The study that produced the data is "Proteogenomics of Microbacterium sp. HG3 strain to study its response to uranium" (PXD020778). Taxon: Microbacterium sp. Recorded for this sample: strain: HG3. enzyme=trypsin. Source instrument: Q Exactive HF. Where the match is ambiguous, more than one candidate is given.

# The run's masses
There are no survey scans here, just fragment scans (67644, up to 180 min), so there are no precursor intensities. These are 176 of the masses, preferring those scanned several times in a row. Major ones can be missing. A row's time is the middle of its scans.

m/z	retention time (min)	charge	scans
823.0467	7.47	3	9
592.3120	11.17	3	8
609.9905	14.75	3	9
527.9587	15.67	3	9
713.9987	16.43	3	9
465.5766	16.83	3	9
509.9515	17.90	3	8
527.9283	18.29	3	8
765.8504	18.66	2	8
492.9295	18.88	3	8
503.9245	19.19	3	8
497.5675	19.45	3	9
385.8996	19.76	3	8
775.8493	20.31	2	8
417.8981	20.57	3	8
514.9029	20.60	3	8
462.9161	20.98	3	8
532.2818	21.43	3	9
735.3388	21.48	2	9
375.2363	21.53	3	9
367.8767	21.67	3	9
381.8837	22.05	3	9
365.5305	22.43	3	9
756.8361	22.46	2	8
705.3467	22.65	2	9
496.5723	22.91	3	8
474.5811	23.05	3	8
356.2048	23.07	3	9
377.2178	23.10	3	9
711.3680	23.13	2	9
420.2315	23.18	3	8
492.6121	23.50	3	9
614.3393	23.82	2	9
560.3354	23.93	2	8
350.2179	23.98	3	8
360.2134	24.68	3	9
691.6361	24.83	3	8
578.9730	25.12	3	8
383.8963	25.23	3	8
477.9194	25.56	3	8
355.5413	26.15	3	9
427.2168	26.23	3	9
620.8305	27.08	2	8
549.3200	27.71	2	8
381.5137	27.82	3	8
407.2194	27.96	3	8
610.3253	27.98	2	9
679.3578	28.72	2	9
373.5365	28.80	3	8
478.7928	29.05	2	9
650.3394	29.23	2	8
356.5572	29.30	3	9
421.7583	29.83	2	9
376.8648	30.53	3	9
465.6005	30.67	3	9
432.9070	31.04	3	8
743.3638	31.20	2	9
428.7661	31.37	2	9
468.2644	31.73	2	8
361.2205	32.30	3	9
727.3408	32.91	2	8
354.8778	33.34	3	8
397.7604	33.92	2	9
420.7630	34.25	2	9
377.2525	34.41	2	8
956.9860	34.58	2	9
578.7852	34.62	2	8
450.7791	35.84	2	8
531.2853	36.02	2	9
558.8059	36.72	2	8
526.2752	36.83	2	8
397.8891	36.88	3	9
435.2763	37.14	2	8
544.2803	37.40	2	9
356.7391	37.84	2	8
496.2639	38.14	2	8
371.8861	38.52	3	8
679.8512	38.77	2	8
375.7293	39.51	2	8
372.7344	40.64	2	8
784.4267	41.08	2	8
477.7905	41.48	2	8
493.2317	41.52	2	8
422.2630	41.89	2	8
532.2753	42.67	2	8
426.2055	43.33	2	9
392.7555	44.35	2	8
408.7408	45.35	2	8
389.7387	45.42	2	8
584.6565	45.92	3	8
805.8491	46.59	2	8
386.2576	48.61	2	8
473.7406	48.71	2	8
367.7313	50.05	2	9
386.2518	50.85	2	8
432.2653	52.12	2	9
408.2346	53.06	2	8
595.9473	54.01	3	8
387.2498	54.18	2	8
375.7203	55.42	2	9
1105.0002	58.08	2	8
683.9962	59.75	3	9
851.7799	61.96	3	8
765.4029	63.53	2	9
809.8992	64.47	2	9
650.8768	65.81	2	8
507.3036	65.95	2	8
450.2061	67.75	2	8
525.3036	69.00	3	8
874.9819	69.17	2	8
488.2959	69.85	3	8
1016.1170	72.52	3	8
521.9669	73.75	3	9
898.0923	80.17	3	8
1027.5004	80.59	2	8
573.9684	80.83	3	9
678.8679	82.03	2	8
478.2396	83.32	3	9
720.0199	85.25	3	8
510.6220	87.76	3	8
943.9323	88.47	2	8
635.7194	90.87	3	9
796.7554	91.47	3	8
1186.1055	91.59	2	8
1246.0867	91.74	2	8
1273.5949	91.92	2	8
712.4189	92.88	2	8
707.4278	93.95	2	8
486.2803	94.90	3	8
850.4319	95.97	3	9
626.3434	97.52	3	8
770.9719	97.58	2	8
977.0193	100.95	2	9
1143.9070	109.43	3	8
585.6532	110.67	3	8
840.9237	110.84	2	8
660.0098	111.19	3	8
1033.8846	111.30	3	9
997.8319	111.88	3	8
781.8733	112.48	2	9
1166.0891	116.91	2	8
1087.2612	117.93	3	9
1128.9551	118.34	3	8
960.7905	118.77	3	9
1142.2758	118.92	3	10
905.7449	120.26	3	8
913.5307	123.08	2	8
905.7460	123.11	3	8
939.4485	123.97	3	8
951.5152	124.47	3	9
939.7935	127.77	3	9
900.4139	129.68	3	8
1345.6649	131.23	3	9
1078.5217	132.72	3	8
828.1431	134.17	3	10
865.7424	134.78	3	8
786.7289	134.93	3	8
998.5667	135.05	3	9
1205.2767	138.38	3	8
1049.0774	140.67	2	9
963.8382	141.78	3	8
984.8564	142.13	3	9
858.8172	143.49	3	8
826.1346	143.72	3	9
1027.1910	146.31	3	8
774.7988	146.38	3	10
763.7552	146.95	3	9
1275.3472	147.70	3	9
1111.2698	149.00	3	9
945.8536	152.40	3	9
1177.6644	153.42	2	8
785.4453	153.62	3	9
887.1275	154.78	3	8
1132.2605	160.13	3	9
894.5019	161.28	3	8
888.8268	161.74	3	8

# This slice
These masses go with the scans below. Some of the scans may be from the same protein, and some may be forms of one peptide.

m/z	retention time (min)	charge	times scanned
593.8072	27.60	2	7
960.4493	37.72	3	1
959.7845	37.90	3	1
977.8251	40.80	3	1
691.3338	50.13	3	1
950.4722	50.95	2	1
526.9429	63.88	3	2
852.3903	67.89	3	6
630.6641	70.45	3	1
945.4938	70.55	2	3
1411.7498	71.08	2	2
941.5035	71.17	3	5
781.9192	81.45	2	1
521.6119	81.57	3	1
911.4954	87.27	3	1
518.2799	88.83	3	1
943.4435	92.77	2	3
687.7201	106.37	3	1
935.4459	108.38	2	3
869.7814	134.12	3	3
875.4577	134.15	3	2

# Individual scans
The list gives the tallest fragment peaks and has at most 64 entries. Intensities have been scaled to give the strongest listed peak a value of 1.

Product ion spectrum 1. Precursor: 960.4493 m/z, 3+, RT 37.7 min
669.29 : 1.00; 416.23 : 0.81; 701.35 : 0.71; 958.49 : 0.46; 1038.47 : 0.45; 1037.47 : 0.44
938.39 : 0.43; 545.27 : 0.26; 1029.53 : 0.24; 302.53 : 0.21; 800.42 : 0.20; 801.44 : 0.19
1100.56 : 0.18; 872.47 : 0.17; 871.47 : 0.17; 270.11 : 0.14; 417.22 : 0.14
Best hit: GGDRPADPGDVPAGGAGADSGAASAVGVEPGSR at M+2, probability 0.90
Ion assignments: internal DPG 270.11, y4 416.23, y5 545.27, b7 669.29, y7 701.35, y8 800.42, y9 871.47, y9 13C 872.47, b10 938.39, y10 958.49, y11 1029.53, b11 1037.47, b11 13C 1038.47, y12 1100.56

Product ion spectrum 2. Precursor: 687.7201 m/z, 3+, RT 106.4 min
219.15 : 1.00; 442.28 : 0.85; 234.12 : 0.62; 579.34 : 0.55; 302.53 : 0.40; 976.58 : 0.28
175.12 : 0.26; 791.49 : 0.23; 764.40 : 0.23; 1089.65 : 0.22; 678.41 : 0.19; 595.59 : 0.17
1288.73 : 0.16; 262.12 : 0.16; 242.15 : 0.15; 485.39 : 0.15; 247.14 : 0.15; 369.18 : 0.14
Best hit: VFGDAGLLAQLNAIVHPAVR, probability 0.90
Ion assignments: y1 175.12, a2 219.15, b2 247.14, y4 442.28, y5 579.34, y6 678.41, y7 791.49, y9 976.58, y10 1089.65, y12 1288.73

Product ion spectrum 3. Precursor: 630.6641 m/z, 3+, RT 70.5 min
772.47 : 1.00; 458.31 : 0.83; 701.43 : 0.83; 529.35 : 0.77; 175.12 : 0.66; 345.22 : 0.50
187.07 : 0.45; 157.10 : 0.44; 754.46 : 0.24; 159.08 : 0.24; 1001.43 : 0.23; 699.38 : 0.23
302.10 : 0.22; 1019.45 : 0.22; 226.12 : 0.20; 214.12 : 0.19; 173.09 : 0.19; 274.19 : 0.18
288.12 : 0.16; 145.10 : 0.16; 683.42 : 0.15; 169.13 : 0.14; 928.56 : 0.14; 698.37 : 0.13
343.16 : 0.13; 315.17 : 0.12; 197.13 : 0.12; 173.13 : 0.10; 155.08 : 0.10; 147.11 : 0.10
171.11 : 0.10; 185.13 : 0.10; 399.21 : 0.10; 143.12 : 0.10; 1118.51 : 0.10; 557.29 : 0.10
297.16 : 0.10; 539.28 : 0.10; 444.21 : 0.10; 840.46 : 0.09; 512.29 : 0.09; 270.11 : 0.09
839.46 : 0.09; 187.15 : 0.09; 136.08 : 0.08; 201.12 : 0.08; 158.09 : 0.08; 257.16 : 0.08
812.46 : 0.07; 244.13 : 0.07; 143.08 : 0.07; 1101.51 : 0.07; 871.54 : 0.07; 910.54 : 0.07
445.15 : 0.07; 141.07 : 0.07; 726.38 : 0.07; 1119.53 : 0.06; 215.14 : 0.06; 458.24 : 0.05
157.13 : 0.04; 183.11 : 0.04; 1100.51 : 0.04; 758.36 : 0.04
Best hit: GVGETLSC(cam)GTGVAATALAVR, probability 0.99
Protein: Diaminopimelate epimerase (dapF, A0ACD4B236, Microbacterium maritypicum)
Ion assignments: internal GT-H2O 141.07, internal AA 143.08, internal VA-CO 143.12, internal AT-CO 145.10, internal AT-H2O 155.08, b2 157.10, internal AL-CO 157.13, y1-NH3 158.09, internal GT 159.08, internal VA 171.11, internal AT 173.09, internal LS-CO 173.13, y1 175.12, internal LS-H2O 183.11, internal AL 185.13, internal TL-CO 187.15, internal TL-H2O 197.13, internal LS 201.12, b3 214.12, internal TL 215.14, internal AAT-H2O 226.12, internal AAT 244.13, y2-NH3 257.16, internal GET-H2O 270.11, y2 274.19, internal GET 288.12, b4 343.16, y3 345.22, b5 444.21, y4 458.31, y5 529.35, b6-H2O 539.28, b6 557.29, y7-H2O 683.42, y7 701.43, y8-H2O 754.46, y8 772.47, y9 871.54, y10-H2O 910.54, y10 928.56, b11-H2O 1001.43, b11 1019.45, b12-H2O 1100.51, b12 1118.51
Another precursor seems to contribute: DADFLWISHR, 2+, precursor 630.31. Ions: b2 187.07, b3 302.10, y3 399.21, y4 512.29, y5 698.37

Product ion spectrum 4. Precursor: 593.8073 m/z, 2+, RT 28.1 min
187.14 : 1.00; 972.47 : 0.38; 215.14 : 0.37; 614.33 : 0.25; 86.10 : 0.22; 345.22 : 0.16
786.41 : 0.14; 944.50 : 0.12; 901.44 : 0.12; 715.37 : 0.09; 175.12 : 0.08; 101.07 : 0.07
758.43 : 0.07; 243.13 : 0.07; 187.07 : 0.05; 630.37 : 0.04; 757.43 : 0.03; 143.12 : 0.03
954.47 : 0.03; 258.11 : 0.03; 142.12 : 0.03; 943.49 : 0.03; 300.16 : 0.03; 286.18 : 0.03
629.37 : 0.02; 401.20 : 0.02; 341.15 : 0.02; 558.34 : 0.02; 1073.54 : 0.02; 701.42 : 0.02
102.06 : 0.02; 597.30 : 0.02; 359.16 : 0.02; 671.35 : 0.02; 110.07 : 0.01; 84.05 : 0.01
Best hit: TIADATPGDGIR, probability 0.99
Ion assignments: immonium L/I 86.10, y1 175.12, internal AD 187.07, a2 187.14, b2 215.14, internal ADA 258.11, b3 286.18, y3 345.22, internal ADAT 359.16, b4 401.20, y6-NH3 597.30, y6 614.33, y7 715.37, y8 786.41, y9 901.44, y10-H2O 954.47, y10 972.47
Another precursor seems to contribute: LEGEGAAAQALR, 2+, precursor 593.32. Ions: b2 243.13, b3 300.16, y5 558.34, y6 629.37, y8 757.43, y10 943.49

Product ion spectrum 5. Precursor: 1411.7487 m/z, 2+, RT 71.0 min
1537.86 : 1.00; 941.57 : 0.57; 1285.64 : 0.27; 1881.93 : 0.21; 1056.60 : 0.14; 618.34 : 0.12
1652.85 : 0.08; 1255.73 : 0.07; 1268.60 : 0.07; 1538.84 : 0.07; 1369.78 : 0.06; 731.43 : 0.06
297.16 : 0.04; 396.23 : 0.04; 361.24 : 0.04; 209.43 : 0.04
Best hit: VSLGGVTSANNGLDPANAKDPILQETIK, probability 0.90
Protein: Extracellular solute-binding protein (PWF71_13310, A0AAJ5V9D1, Microbacterium maritypicum)
Ion assignments: y3 361.24, b5-H2O 396.23, y5 618.34, y6 731.43, y8 941.57, y9 1056.60, y11 1255.73, b14-NH3 1268.60, b14 1285.64, y12 1369.78, y14 1537.86, b20 1881.93

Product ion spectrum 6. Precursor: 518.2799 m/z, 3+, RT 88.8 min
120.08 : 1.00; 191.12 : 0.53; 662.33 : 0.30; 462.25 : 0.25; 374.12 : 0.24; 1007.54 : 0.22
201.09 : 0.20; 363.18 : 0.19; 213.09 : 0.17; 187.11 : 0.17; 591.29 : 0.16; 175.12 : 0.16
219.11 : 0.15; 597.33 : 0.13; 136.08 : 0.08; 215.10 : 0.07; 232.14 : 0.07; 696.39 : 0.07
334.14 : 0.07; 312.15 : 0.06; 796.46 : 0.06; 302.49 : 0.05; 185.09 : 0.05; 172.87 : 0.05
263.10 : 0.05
Best hit: AFDVIPDVVVHWR, probability 0.99
Ion assignments: immonium F 120.08, y1 175.12, internal PD-CO 185.09, internal DV-CO 187.11, a2 191.12, internal PD 213.09, internal DV 215.10, b2 219.11, internal FD 263.10, internal PDV 312.15, b3 334.14, y5 696.39, y8 1007.54

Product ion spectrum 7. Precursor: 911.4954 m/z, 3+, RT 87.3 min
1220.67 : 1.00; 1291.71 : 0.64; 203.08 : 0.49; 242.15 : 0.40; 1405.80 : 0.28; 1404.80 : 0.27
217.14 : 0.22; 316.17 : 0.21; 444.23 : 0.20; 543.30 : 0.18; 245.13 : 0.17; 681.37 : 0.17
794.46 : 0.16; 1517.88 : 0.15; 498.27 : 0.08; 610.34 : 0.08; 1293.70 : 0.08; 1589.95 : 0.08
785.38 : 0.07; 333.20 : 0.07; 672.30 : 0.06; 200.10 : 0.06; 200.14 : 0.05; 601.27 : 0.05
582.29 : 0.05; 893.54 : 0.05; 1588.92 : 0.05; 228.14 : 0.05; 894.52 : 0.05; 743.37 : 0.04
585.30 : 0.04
Best hit: no confident match
A peptide near this m/z would explain some peaks: AMLQVAESGGQAALIAPTEVLAGQHLR, 3+, precursor 911.17. Ions: b2 203.08, b3 316.17, b4 444.23, b5 543.30, y6 681.37, y7 794.46, y11 1220.67, y12 1291.71, y13 1404.80, y14 1517.88, y15 1588.92

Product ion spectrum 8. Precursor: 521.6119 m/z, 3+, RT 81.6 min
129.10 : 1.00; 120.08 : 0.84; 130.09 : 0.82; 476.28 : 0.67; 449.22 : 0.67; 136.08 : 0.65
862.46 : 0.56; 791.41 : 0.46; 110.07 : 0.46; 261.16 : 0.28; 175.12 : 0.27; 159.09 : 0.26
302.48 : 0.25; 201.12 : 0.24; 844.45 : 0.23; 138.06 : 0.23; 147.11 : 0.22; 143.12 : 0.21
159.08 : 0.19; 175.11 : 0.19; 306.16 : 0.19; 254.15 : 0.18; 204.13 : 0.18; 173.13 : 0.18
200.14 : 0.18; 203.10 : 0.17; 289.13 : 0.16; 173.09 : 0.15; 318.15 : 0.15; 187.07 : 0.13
Best hit: TTTAVNIASALAGMGGK, probability 0.90
Ion assignments: y1-H2O 129.10, y1-NH3 130.09, y1 147.11, a2 175.11, b2 203.10, y2 204.13, y3 261.16, y5 449.22, y9 791.41, y10-H2O 844.45, y10 862.46

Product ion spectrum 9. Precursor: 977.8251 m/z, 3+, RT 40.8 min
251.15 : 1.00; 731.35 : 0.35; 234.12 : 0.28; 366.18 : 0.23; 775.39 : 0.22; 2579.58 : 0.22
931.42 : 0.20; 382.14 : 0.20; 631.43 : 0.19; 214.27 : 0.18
Best hit: LHDEHVAEGEAKRNQLISEAETEVAR, probability 0.60
Ion assignments: b2 251.15, b3 366.18, internal HDE 382.14, b6 731.35, y7 775.39, b8 931.42

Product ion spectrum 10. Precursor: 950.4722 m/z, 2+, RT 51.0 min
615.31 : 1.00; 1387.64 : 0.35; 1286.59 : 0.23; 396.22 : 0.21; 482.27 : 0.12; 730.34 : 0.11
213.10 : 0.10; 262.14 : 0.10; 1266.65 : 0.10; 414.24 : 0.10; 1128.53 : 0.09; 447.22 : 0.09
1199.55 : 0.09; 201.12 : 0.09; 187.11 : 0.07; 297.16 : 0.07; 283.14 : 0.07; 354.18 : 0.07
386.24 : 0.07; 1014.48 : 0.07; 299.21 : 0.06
Best hit: VSLGGVTSANNGLDPANAKD, probability 0.99
Protein: Extracellular solute-binding protein (PWF71_13310, A0AAJ5V9D1, Microbacterium maritypicum)
Ion assignments: b2 187.11, internal SL 201.12, y2 262.14, internal PAN 283.14, internal PANA 354.18, a5 386.24, b5-H2O 396.22, b5 414.24, y4 447.22, internal PANAK 482.27, y6 615.31, y7 730.34, y10 1014.48, y11 1128.53, y13 1286.59, y14 1387.64

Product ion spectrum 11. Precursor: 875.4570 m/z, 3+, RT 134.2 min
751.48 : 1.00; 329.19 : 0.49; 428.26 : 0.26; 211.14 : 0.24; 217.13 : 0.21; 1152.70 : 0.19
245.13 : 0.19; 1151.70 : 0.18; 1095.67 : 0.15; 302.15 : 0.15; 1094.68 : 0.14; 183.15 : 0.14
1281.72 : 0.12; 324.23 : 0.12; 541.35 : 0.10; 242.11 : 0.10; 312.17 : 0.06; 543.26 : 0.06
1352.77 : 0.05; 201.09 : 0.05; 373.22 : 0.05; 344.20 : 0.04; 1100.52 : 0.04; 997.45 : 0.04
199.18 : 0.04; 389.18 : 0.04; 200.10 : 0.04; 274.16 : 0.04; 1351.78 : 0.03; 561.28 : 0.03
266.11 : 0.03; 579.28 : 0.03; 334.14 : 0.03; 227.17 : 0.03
Best hit: TSAFTAFAEAM(ox)QAEGPFVPLIVPGR at M+1, probability 0.90
Ion assignments: internal PL-CO 183.15, internal LI-CO 199.18, internal QA 200.10, internal AE 201.09, internal PL 211.14, internal PF-CO 217.13, internal LI 227.17, b3-H2O 242.11, internal PF 245.13, internal GPF 302.15, y3-NH3 312.17, internal PLI 324.23, y3 329.19, internal PFV 344.20, y4 428.26, y5 541.35, b6 579.28, y7 751.48, y10 1094.68, y10 13C 1095.67, y11 1151.70, y11 13C 1152.70, y13 1351.78, y13 13C 1352.77

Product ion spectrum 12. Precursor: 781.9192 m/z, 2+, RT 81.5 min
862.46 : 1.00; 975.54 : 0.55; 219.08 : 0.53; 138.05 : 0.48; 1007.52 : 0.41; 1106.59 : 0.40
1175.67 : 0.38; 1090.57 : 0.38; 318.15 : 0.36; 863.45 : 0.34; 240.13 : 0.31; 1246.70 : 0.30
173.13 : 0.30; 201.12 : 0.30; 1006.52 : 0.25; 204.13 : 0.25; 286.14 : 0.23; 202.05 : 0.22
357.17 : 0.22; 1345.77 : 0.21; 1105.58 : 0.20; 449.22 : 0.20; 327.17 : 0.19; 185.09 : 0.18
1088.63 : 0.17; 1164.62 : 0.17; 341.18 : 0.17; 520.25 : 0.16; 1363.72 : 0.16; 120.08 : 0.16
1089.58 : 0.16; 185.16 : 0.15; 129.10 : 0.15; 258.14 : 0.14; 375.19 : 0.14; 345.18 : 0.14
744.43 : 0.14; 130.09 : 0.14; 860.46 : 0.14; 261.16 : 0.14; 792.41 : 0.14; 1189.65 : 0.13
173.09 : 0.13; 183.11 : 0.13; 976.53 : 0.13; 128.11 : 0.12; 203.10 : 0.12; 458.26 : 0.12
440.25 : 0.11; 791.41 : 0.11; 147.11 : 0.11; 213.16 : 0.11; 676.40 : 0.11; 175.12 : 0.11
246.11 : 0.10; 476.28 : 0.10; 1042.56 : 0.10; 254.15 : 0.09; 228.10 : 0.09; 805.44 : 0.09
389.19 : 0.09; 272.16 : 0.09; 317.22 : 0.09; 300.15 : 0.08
Same neutral mass as scan 8, at another charge and at about the same time. Shared peaks include scan 8's b2, y1, y2, y3, y5, y9 and y10.
Best hit: TTTAVNIASALAGMGGK, probability 0.90; VTGSIVFDGQELLGK, probability 0.05
Different peptides fit this precursor.
Ion assignments for the first candidate: y1-H2O 129.10, y1-NH3 130.09, y1 147.11, b2-H2O 185.09, b2 203.10, y2 204.13, internal TAV-H2O 254.15, y3 261.16, internal TAV 272.16, b3-H2O 286.14, b4-H2O 357.17, b4 375.19, y5 449.22, y6 520.25, y9 791.41, y10 862.46, y11 975.54, y12 1089.58
Another precursor seems to contribute: AM(ox)VASLLGETVSTLR, 2+, precursor 782.42. Ions: y1 175.12, b2 219.08, b3 318.15, b4 389.19, y4 476.28, y6 676.40, y10 1088.63, y11 1175.67, y12 1246.70, y13 1345.77

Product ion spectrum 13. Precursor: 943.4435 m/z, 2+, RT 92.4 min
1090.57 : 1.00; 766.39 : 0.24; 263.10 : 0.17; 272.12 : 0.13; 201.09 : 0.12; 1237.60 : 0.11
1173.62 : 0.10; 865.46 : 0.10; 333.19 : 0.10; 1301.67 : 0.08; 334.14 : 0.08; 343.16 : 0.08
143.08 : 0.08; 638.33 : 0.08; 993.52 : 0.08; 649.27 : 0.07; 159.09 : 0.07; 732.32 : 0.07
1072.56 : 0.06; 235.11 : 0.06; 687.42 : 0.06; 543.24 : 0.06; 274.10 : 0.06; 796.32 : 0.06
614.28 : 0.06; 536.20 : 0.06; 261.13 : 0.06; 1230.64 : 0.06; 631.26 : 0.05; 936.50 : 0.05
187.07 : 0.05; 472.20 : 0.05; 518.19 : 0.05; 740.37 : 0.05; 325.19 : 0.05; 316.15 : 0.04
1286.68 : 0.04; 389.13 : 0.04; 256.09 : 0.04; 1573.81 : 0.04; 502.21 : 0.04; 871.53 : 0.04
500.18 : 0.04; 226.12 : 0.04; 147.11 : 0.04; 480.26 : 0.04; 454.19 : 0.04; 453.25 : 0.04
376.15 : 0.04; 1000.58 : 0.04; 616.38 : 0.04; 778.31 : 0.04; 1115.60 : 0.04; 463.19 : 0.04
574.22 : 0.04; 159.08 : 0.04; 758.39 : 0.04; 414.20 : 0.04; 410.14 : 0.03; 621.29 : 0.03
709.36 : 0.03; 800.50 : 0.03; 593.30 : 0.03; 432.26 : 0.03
Best hit: FDASDLM(ox)PGAVGAGTFWK, probability 0.99
Protein: Extracellular solute-binding protein (PWF71_13310, A0AAJ5V9D1, Microbacterium maritypicum)
Ion assignments: y1 147.11, internal AS 159.08, immonium W 159.09, internal DA 187.07, internal PGA 226.12, a2 235.11, internal DAS-H2O 256.09, internal LM(ox) 261.13, b2 263.10, internal DAS 274.10, internal SDL 316.15, internal PGAV 325.19, y2 333.19, b3 334.14, internal DLM(ox) 376.15, internal DASD 389.13, internal PGAVGA 453.25, internal SDLM(ox) 463.19, y3 480.26, b5-H2O 518.19, b5 536.20, a6 621.29, b6-H2O 631.26, y5 638.33, b6 649.27, y6 709.36, b7-CH4SO 732.32, y7 766.39, b7-H2O 778.31, b7 796.32, y8 865.46, y9 936.50, y10 993.52, y11-H2O 1072.56, y11 1090.57, y12 1237.60, y13-CH4SO 1286.68

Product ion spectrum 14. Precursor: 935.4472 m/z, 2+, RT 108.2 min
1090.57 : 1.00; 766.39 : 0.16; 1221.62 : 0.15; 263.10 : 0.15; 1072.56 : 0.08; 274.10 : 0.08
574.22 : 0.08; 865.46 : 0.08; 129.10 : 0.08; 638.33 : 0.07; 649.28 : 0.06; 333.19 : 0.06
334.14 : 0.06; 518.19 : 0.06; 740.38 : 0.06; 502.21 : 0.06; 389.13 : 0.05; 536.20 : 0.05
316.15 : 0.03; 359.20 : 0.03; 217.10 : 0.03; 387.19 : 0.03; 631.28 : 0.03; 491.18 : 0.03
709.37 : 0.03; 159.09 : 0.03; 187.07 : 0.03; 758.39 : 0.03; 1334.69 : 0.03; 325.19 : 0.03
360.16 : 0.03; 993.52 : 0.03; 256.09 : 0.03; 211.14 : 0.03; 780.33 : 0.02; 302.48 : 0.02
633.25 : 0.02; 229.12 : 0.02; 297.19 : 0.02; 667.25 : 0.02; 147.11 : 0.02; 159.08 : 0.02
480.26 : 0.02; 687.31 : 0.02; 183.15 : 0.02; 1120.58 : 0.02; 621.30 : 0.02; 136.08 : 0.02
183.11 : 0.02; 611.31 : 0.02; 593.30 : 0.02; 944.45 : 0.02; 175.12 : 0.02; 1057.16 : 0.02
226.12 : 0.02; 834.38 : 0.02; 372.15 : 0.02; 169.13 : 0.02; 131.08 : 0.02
Compared with scan 13, the neutral mass is about 15.99 Da lighter. The peaks in common include scan 13's y2, y3, y5, y6, y7, y8, y10 and y11. Moved by the same mass: scan 13's b7 to 780.33, y12 to 1221.62.
Best hit: FDASDLMPGAVGAGTFWK, probability 0.99
Protein: Extracellular solute-binding protein (PWF71_13310, A0AAJ5V9D1, Microbacterium maritypicum)
Ion assignments: y1-H2O 129.10, internal AS-CO 131.08, y1 147.11, internal AS 159.08, immonium W 159.09, internal DA 187.07, internal PGA 226.12, internal DL 229.12, internal DAS-H2O 256.09, b2 263.10, internal DAS 274.10, internal SDL 316.15, internal PGAV 325.19, y2 333.19, b3 334.14, internal DLM 360.16, internal ASDL 387.19, internal DASD 389.13, y3 480.26, b5-H2O 518.19, b5 536.20, y12(2+) 611.31, y5-NH3 621.30, b6-H2O 631.28, y5 638.33, b6 649.28, y6 709.37, y7 766.39, b7 780.33, y8 865.46, y10 993.52, y11-H2O 1072.56, y11 1090.57, y12 1221.62, y13 1334.69

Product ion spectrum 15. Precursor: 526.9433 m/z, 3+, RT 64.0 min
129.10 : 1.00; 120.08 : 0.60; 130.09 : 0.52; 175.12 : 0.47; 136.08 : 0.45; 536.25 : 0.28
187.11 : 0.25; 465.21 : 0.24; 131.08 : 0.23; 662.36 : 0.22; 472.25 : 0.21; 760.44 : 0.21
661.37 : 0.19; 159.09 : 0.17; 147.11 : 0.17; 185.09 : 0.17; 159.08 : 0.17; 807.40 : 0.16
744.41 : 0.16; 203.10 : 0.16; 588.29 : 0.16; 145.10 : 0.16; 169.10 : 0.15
Against scan 12, this peptide measures about 15.98 Da heavier. Shared peaks include scan 12's b2 and y1. Moved by the same mass: that scan's y5 to 465.21, y6 to 536.25, y9 to 807.40.
Best hit: TTTAVNIASALAGM(ox)GGK, probability 0.90
Ion assignments: y1-H2O 129.10, y1-NH3 130.09, y3(2+) 131.08, y1 147.11, b2-H2O 185.09, y2-NH3 187.11, b2 203.10, y5 465.21, y6-CH4SO 472.25, y6 536.25, b6 588.29, y9 807.40

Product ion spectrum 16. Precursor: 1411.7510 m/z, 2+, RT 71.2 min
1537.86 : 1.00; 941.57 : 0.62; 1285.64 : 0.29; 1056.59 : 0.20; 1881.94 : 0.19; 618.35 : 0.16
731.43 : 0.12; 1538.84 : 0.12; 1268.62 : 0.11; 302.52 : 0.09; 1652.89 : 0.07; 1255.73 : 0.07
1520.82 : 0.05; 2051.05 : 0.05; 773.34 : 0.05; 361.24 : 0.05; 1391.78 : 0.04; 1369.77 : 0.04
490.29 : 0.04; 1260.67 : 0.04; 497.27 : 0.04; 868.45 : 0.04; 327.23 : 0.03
Same precursor as scan 5 and at about the same time. Recurring here: that scan's y3, y5, y6, y8, y9, y11, y12 and y14.
Best hit: VSLGGVTSANNGLDPANAKDPILQETIK, probability 0.90
Protein: Extracellular solute-binding protein (PWF71_13310, A0AAJ5V9D1, Microbacterium maritypicum)
Ion assignments: y3 361.24, y4 490.29, y5 618.35, y6 731.43, b10-H2O 868.45, y8 941.57, y9 1056.59, y11 1255.73, b14-NH3 1268.62, b14 1285.64, y12 1369.77, y14-NH3 1520.82, y14 1537.86, y15 1652.89, b20 1881.94

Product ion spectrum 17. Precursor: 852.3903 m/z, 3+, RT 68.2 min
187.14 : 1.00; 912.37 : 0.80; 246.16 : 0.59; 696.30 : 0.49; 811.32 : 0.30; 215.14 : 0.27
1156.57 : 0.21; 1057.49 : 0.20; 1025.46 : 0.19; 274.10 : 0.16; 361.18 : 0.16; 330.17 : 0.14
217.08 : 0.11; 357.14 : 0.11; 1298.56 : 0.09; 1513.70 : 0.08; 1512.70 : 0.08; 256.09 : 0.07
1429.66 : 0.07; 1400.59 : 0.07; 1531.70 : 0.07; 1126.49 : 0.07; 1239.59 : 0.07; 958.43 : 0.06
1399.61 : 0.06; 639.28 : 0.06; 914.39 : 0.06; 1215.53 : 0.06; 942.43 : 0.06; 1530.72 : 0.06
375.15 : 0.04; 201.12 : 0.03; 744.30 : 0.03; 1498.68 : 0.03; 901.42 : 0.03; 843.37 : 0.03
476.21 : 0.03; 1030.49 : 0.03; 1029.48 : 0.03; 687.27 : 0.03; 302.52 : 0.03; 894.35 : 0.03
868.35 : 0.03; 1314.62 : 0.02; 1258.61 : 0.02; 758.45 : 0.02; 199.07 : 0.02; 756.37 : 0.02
Best hit: TLDATFDHGVVTGDTITDGYDDAR, probability 0.99
Ion assignments: a2 187.14, internal DT-H2O 199.07, internal VT 201.12, b2 215.14, internal DT 217.08, y2 246.16, internal TGD-H2O 256.09, internal TGD 274.10, b3 330.17, y3 361.18, internal TGDT 375.15, y4 476.21, y5 639.28, y6 696.30, y7 811.32, y8-H2O 894.35, b8 901.42, y8 912.37, b9 958.43, y9 1025.46, b10 1057.49, y10 1126.49, b11 1156.57, b12-H2O 1239.59, y12 1298.56, b13 1314.62, y13 1399.61, b14 1429.66, y14 1498.68, b15-H2O 1512.70, b15-H2O 13C 1513.70, b15 1530.72

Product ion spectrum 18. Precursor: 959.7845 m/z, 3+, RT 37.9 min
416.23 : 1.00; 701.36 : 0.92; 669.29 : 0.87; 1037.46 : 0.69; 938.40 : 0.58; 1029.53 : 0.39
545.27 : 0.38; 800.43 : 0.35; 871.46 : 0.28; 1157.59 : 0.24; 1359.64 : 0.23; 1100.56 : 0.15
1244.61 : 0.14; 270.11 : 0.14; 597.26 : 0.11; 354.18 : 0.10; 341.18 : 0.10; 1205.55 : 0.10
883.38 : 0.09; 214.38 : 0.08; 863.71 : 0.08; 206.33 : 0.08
Best hit: GGDRPADPGDVPAGGAGADSGAASAVGVEPGSR, probability 0.90
Ion assignments: internal DPG 270.11, internal PAGGA 354.18, y4 416.23, y5 545.27, b7 669.29, y7 701.36, y8 800.43, y9 871.46, b10 938.40, y11 1029.53, b11 1037.46, y12 1100.56, y13 1157.59, b13 1205.55, y14 1244.61, y15 1359.64

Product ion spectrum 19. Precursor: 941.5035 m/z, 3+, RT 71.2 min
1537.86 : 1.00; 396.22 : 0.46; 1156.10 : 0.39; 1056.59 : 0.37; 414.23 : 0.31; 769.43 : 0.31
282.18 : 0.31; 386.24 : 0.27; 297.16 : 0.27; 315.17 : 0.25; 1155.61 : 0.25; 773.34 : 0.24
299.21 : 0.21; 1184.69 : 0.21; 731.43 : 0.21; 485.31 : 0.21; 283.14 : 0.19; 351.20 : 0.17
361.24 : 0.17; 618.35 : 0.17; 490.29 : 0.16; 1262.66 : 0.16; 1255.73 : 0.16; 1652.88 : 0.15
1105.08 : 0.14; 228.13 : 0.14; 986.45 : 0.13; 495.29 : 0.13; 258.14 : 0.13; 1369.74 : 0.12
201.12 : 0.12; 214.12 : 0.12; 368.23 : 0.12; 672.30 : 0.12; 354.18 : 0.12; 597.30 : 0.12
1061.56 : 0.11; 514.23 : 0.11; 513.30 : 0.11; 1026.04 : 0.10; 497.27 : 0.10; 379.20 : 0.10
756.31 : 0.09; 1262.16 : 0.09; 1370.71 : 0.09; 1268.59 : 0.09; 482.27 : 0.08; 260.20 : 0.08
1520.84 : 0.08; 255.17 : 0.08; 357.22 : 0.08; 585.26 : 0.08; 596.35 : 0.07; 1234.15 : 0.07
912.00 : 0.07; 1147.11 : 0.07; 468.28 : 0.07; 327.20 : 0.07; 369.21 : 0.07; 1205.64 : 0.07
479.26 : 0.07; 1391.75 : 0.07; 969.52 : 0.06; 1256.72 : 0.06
Same neutral mass as scan 16, at another charge and at about the same time. Shared peaks include scan 16's y3, y4, y5, y6, y9, y11, y14 and y15.
Best hit: VSLGGVTSANNGLDPANAKDPILQETIK, probability 0.99
Protein: Extracellular solute-binding protein (PWF71_13310, A0AAJ5V9D1, Microbacterium maritypicum)
Ion assignments: internal SL 201.12, internal GGV 214.12, internal LGG 228.13, internal SLG 258.14, y2 260.20, b3-H2O 282.18, internal PAN 283.14, internal AKD 315.17, internal LGGV 327.20, internal PANA 354.18, b4 357.22, y3 361.24, a5 386.24, b5-H2O 396.22, b5 414.23, internal PANAK 482.27, a6 485.31, y4 490.29, b6-H2O 495.29, b6 513.30, internal PANAKD 597.30, y5 618.35, y6 731.43, y14(2+) 769.43, y17(2+) 912.00, y19(2+) 1026.04, y9 1056.59, y20(2+) 1061.56, y21(2+) 1105.08, y22(2+) 1155.61, y10 1184.69, y11 1255.73, y25(2+) 1262.16, y25(2+) 13C 1262.66, y14-NH3 1520.84, y14 1537.86, y15 1652.88

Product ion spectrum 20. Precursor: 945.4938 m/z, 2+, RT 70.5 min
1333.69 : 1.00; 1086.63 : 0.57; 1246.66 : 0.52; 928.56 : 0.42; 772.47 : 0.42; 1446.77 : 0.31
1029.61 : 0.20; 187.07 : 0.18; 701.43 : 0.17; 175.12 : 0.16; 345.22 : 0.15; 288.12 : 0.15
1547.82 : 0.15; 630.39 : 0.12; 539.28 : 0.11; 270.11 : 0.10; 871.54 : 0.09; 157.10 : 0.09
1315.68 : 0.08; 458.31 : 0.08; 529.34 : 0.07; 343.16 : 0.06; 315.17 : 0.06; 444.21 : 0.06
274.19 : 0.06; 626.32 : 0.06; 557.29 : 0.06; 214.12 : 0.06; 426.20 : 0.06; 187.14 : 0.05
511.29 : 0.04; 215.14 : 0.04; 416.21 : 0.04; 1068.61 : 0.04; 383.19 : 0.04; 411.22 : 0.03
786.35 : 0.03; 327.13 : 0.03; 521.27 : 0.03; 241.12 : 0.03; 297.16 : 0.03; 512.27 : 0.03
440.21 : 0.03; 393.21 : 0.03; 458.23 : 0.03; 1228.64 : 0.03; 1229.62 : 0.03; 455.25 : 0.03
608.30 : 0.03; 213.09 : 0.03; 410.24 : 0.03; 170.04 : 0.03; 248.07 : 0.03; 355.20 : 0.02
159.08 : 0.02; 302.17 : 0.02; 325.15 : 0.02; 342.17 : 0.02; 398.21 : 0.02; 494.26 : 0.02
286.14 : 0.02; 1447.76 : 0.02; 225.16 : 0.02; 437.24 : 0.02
The same neutral mass as scan 3, at another charge and at about the same time. The peaks in common include that scan's y2, y3, y4, y5, y7, y8, y9 and y10.
Best hit: GVGETLSC(cam)GTGVAATALAVR, probability 0.99
Protein: Diaminopimelate epimerase (dapF, A0ACD4B236, Microbacterium maritypicum)
Ion assignments: b2 157.10, internal GT 159.08, y1 175.12, internal GE 187.07, internal TL-CO 187.14, b3 214.12, internal TL 215.14, internal SC(cam) 248.07, internal GET-H2O 270.11, y2 274.19, internal VGE 286.14, internal GET 288.12, internal TLS 302.17, a4 315.17, b4-H2O 325.15, b4 343.16, y3 345.22, a5 416.21, b5-H2O 426.20, b5 444.21, y4 458.31, y5 529.34, b6-H2O 539.28, b6 557.29, b7-H2O 626.32, y6 630.39, y7 701.43, y8 772.47, b8-H2O 786.35, y9 871.54, y10 928.56, y11 1029.61, y12-H2O 1068.61, y12 1086.63, y13-H2O 1228.64, y13-NH3 1229.62, y13 1246.66, y14-H2O 1315.68, y14 1333.69, y15 1446.77, y16 1547.82

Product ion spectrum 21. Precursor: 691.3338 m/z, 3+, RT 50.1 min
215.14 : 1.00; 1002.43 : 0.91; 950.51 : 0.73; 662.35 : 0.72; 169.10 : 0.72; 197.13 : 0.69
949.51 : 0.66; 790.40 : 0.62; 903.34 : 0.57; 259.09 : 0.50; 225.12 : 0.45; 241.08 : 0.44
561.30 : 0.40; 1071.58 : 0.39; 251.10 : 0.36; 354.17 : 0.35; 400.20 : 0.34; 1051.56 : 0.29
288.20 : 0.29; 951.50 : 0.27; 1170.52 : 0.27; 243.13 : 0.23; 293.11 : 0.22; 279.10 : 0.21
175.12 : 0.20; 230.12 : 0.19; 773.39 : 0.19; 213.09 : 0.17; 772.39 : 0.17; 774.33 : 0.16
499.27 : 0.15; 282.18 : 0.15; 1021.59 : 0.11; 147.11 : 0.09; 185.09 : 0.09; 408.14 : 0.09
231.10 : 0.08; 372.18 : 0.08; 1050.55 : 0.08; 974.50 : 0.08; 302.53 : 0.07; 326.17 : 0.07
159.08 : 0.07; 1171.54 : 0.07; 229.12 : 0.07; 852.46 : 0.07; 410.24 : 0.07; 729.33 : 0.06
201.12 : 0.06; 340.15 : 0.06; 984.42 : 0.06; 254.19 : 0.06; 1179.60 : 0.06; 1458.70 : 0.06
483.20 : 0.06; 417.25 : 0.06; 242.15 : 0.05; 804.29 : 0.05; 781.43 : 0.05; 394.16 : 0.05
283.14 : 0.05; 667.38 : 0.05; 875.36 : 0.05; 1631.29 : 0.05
Best hit: unassigned
A peptide near this m/z would explain some peaks: VYHVC(cam)DEVPAIQTGSEIR, 3+, precursor 691.67. Ions: y1 175.12, y2 288.20, b3 400.20, b4 499.27, y5 561.30, y6 662.35, b6 774.33, y7 790.40, b8 1002.43, y10 1071.58, b10 1170.52

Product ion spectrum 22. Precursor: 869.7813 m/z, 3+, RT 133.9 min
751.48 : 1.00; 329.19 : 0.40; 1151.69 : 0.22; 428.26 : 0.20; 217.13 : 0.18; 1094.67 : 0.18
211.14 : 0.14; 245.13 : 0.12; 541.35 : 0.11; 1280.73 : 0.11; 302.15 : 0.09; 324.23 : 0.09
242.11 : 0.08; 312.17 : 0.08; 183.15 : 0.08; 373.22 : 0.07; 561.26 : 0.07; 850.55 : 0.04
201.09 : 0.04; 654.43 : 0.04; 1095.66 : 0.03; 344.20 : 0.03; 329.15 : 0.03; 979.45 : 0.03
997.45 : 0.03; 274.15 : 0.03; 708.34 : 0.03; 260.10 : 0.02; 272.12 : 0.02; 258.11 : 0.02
Best hit: TSAFTAFAEAMQAEGPFVPLIVPGR, probability 0.90
Ion assignments: internal PL-CO 183.15, internal AE 201.09, internal PL 211.14, internal PF-CO 217.13, b3-H2O 242.11, internal PF 245.13, internal AEG 258.11, internal AEA 272.12, internal GPF 302.15, y3-NH3 312.17, internal PLI 324.23, y3 329.19, internal PFV 344.20, y4 428.26, y5 541.35, b6-H2O 561.26, y6 654.43, b7-H2O 708.34, y7 751.48, y8 850.55, b10-H2O 979.45, b10 997.45, y10 1094.67, y11 1151.69, y12 1280.73

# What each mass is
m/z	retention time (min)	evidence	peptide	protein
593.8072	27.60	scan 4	TIADATPGDGIR	-
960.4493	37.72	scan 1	GGDRPADPGDVPAGGAGADSGAASAVGVEPGSR at M+2	-
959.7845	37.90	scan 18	GGDRPADPGDVPAGGAGADSGAASAVGVEPGSR	-
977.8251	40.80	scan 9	LHDEHVAEGEAKRNQLISEAETEVAR (uncertain)	-
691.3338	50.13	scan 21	no label	-
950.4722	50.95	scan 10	VSLGGVTSANNGLDPANAKD	Extracellular solute-binding protein (A0AAJ5V9D1)
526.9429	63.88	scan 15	TTTAVNIASALAGM(ox)GGK	-
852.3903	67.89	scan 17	TLDATFDHGVVTGDTITDGYDDAR	-
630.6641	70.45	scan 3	GVGETLSC(cam)GTGVAATALAVR	dapF
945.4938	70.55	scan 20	GVGETLSC(cam)GTGVAATALAVR	dapF
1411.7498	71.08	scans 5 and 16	VSLGGVTSANNGLDPANAKDPILQETIK	Extracellular solute-binding protein (A0AAJ5V9D1)
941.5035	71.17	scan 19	VSLGGVTSANNGLDPANAKDPILQETIK	Extracellular solute-binding protein (A0AAJ5V9D1)
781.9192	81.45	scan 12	TTTAVNIASALAGMGGK	-
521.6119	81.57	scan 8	TTTAVNIASALAGMGGK	-
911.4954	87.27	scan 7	no label	-
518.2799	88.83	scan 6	AFDVIPDVVVHWR	-
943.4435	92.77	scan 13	FDASDLM(ox)PGAVGAGTFWK	Extracellular solute-binding protein (A0AAJ5V9D1)
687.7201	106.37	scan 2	VFGDAGLLAQLNAIVHPAVR	-
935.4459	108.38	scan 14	FDASDLMPGAVGAGTFWK	Extracellular solute-binding protein (A0AAJ5V9D1)
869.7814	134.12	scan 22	TSAFTAFAEAMQAEGPFVPLIVPGR	-
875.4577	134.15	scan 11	TSAFTAFAEAM(ox)QAEGPFVPLIVPGR at M+1	-

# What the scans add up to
- Scans 5, 10, 13, 14, 16 and 19: 3 peptides of Extracellular solute-binding protein (PWF71_13310, A0AAJ5V9D1, Microbacterium maritypicum). These scans cover residues 358-385 and 396-413 of its 438 residues.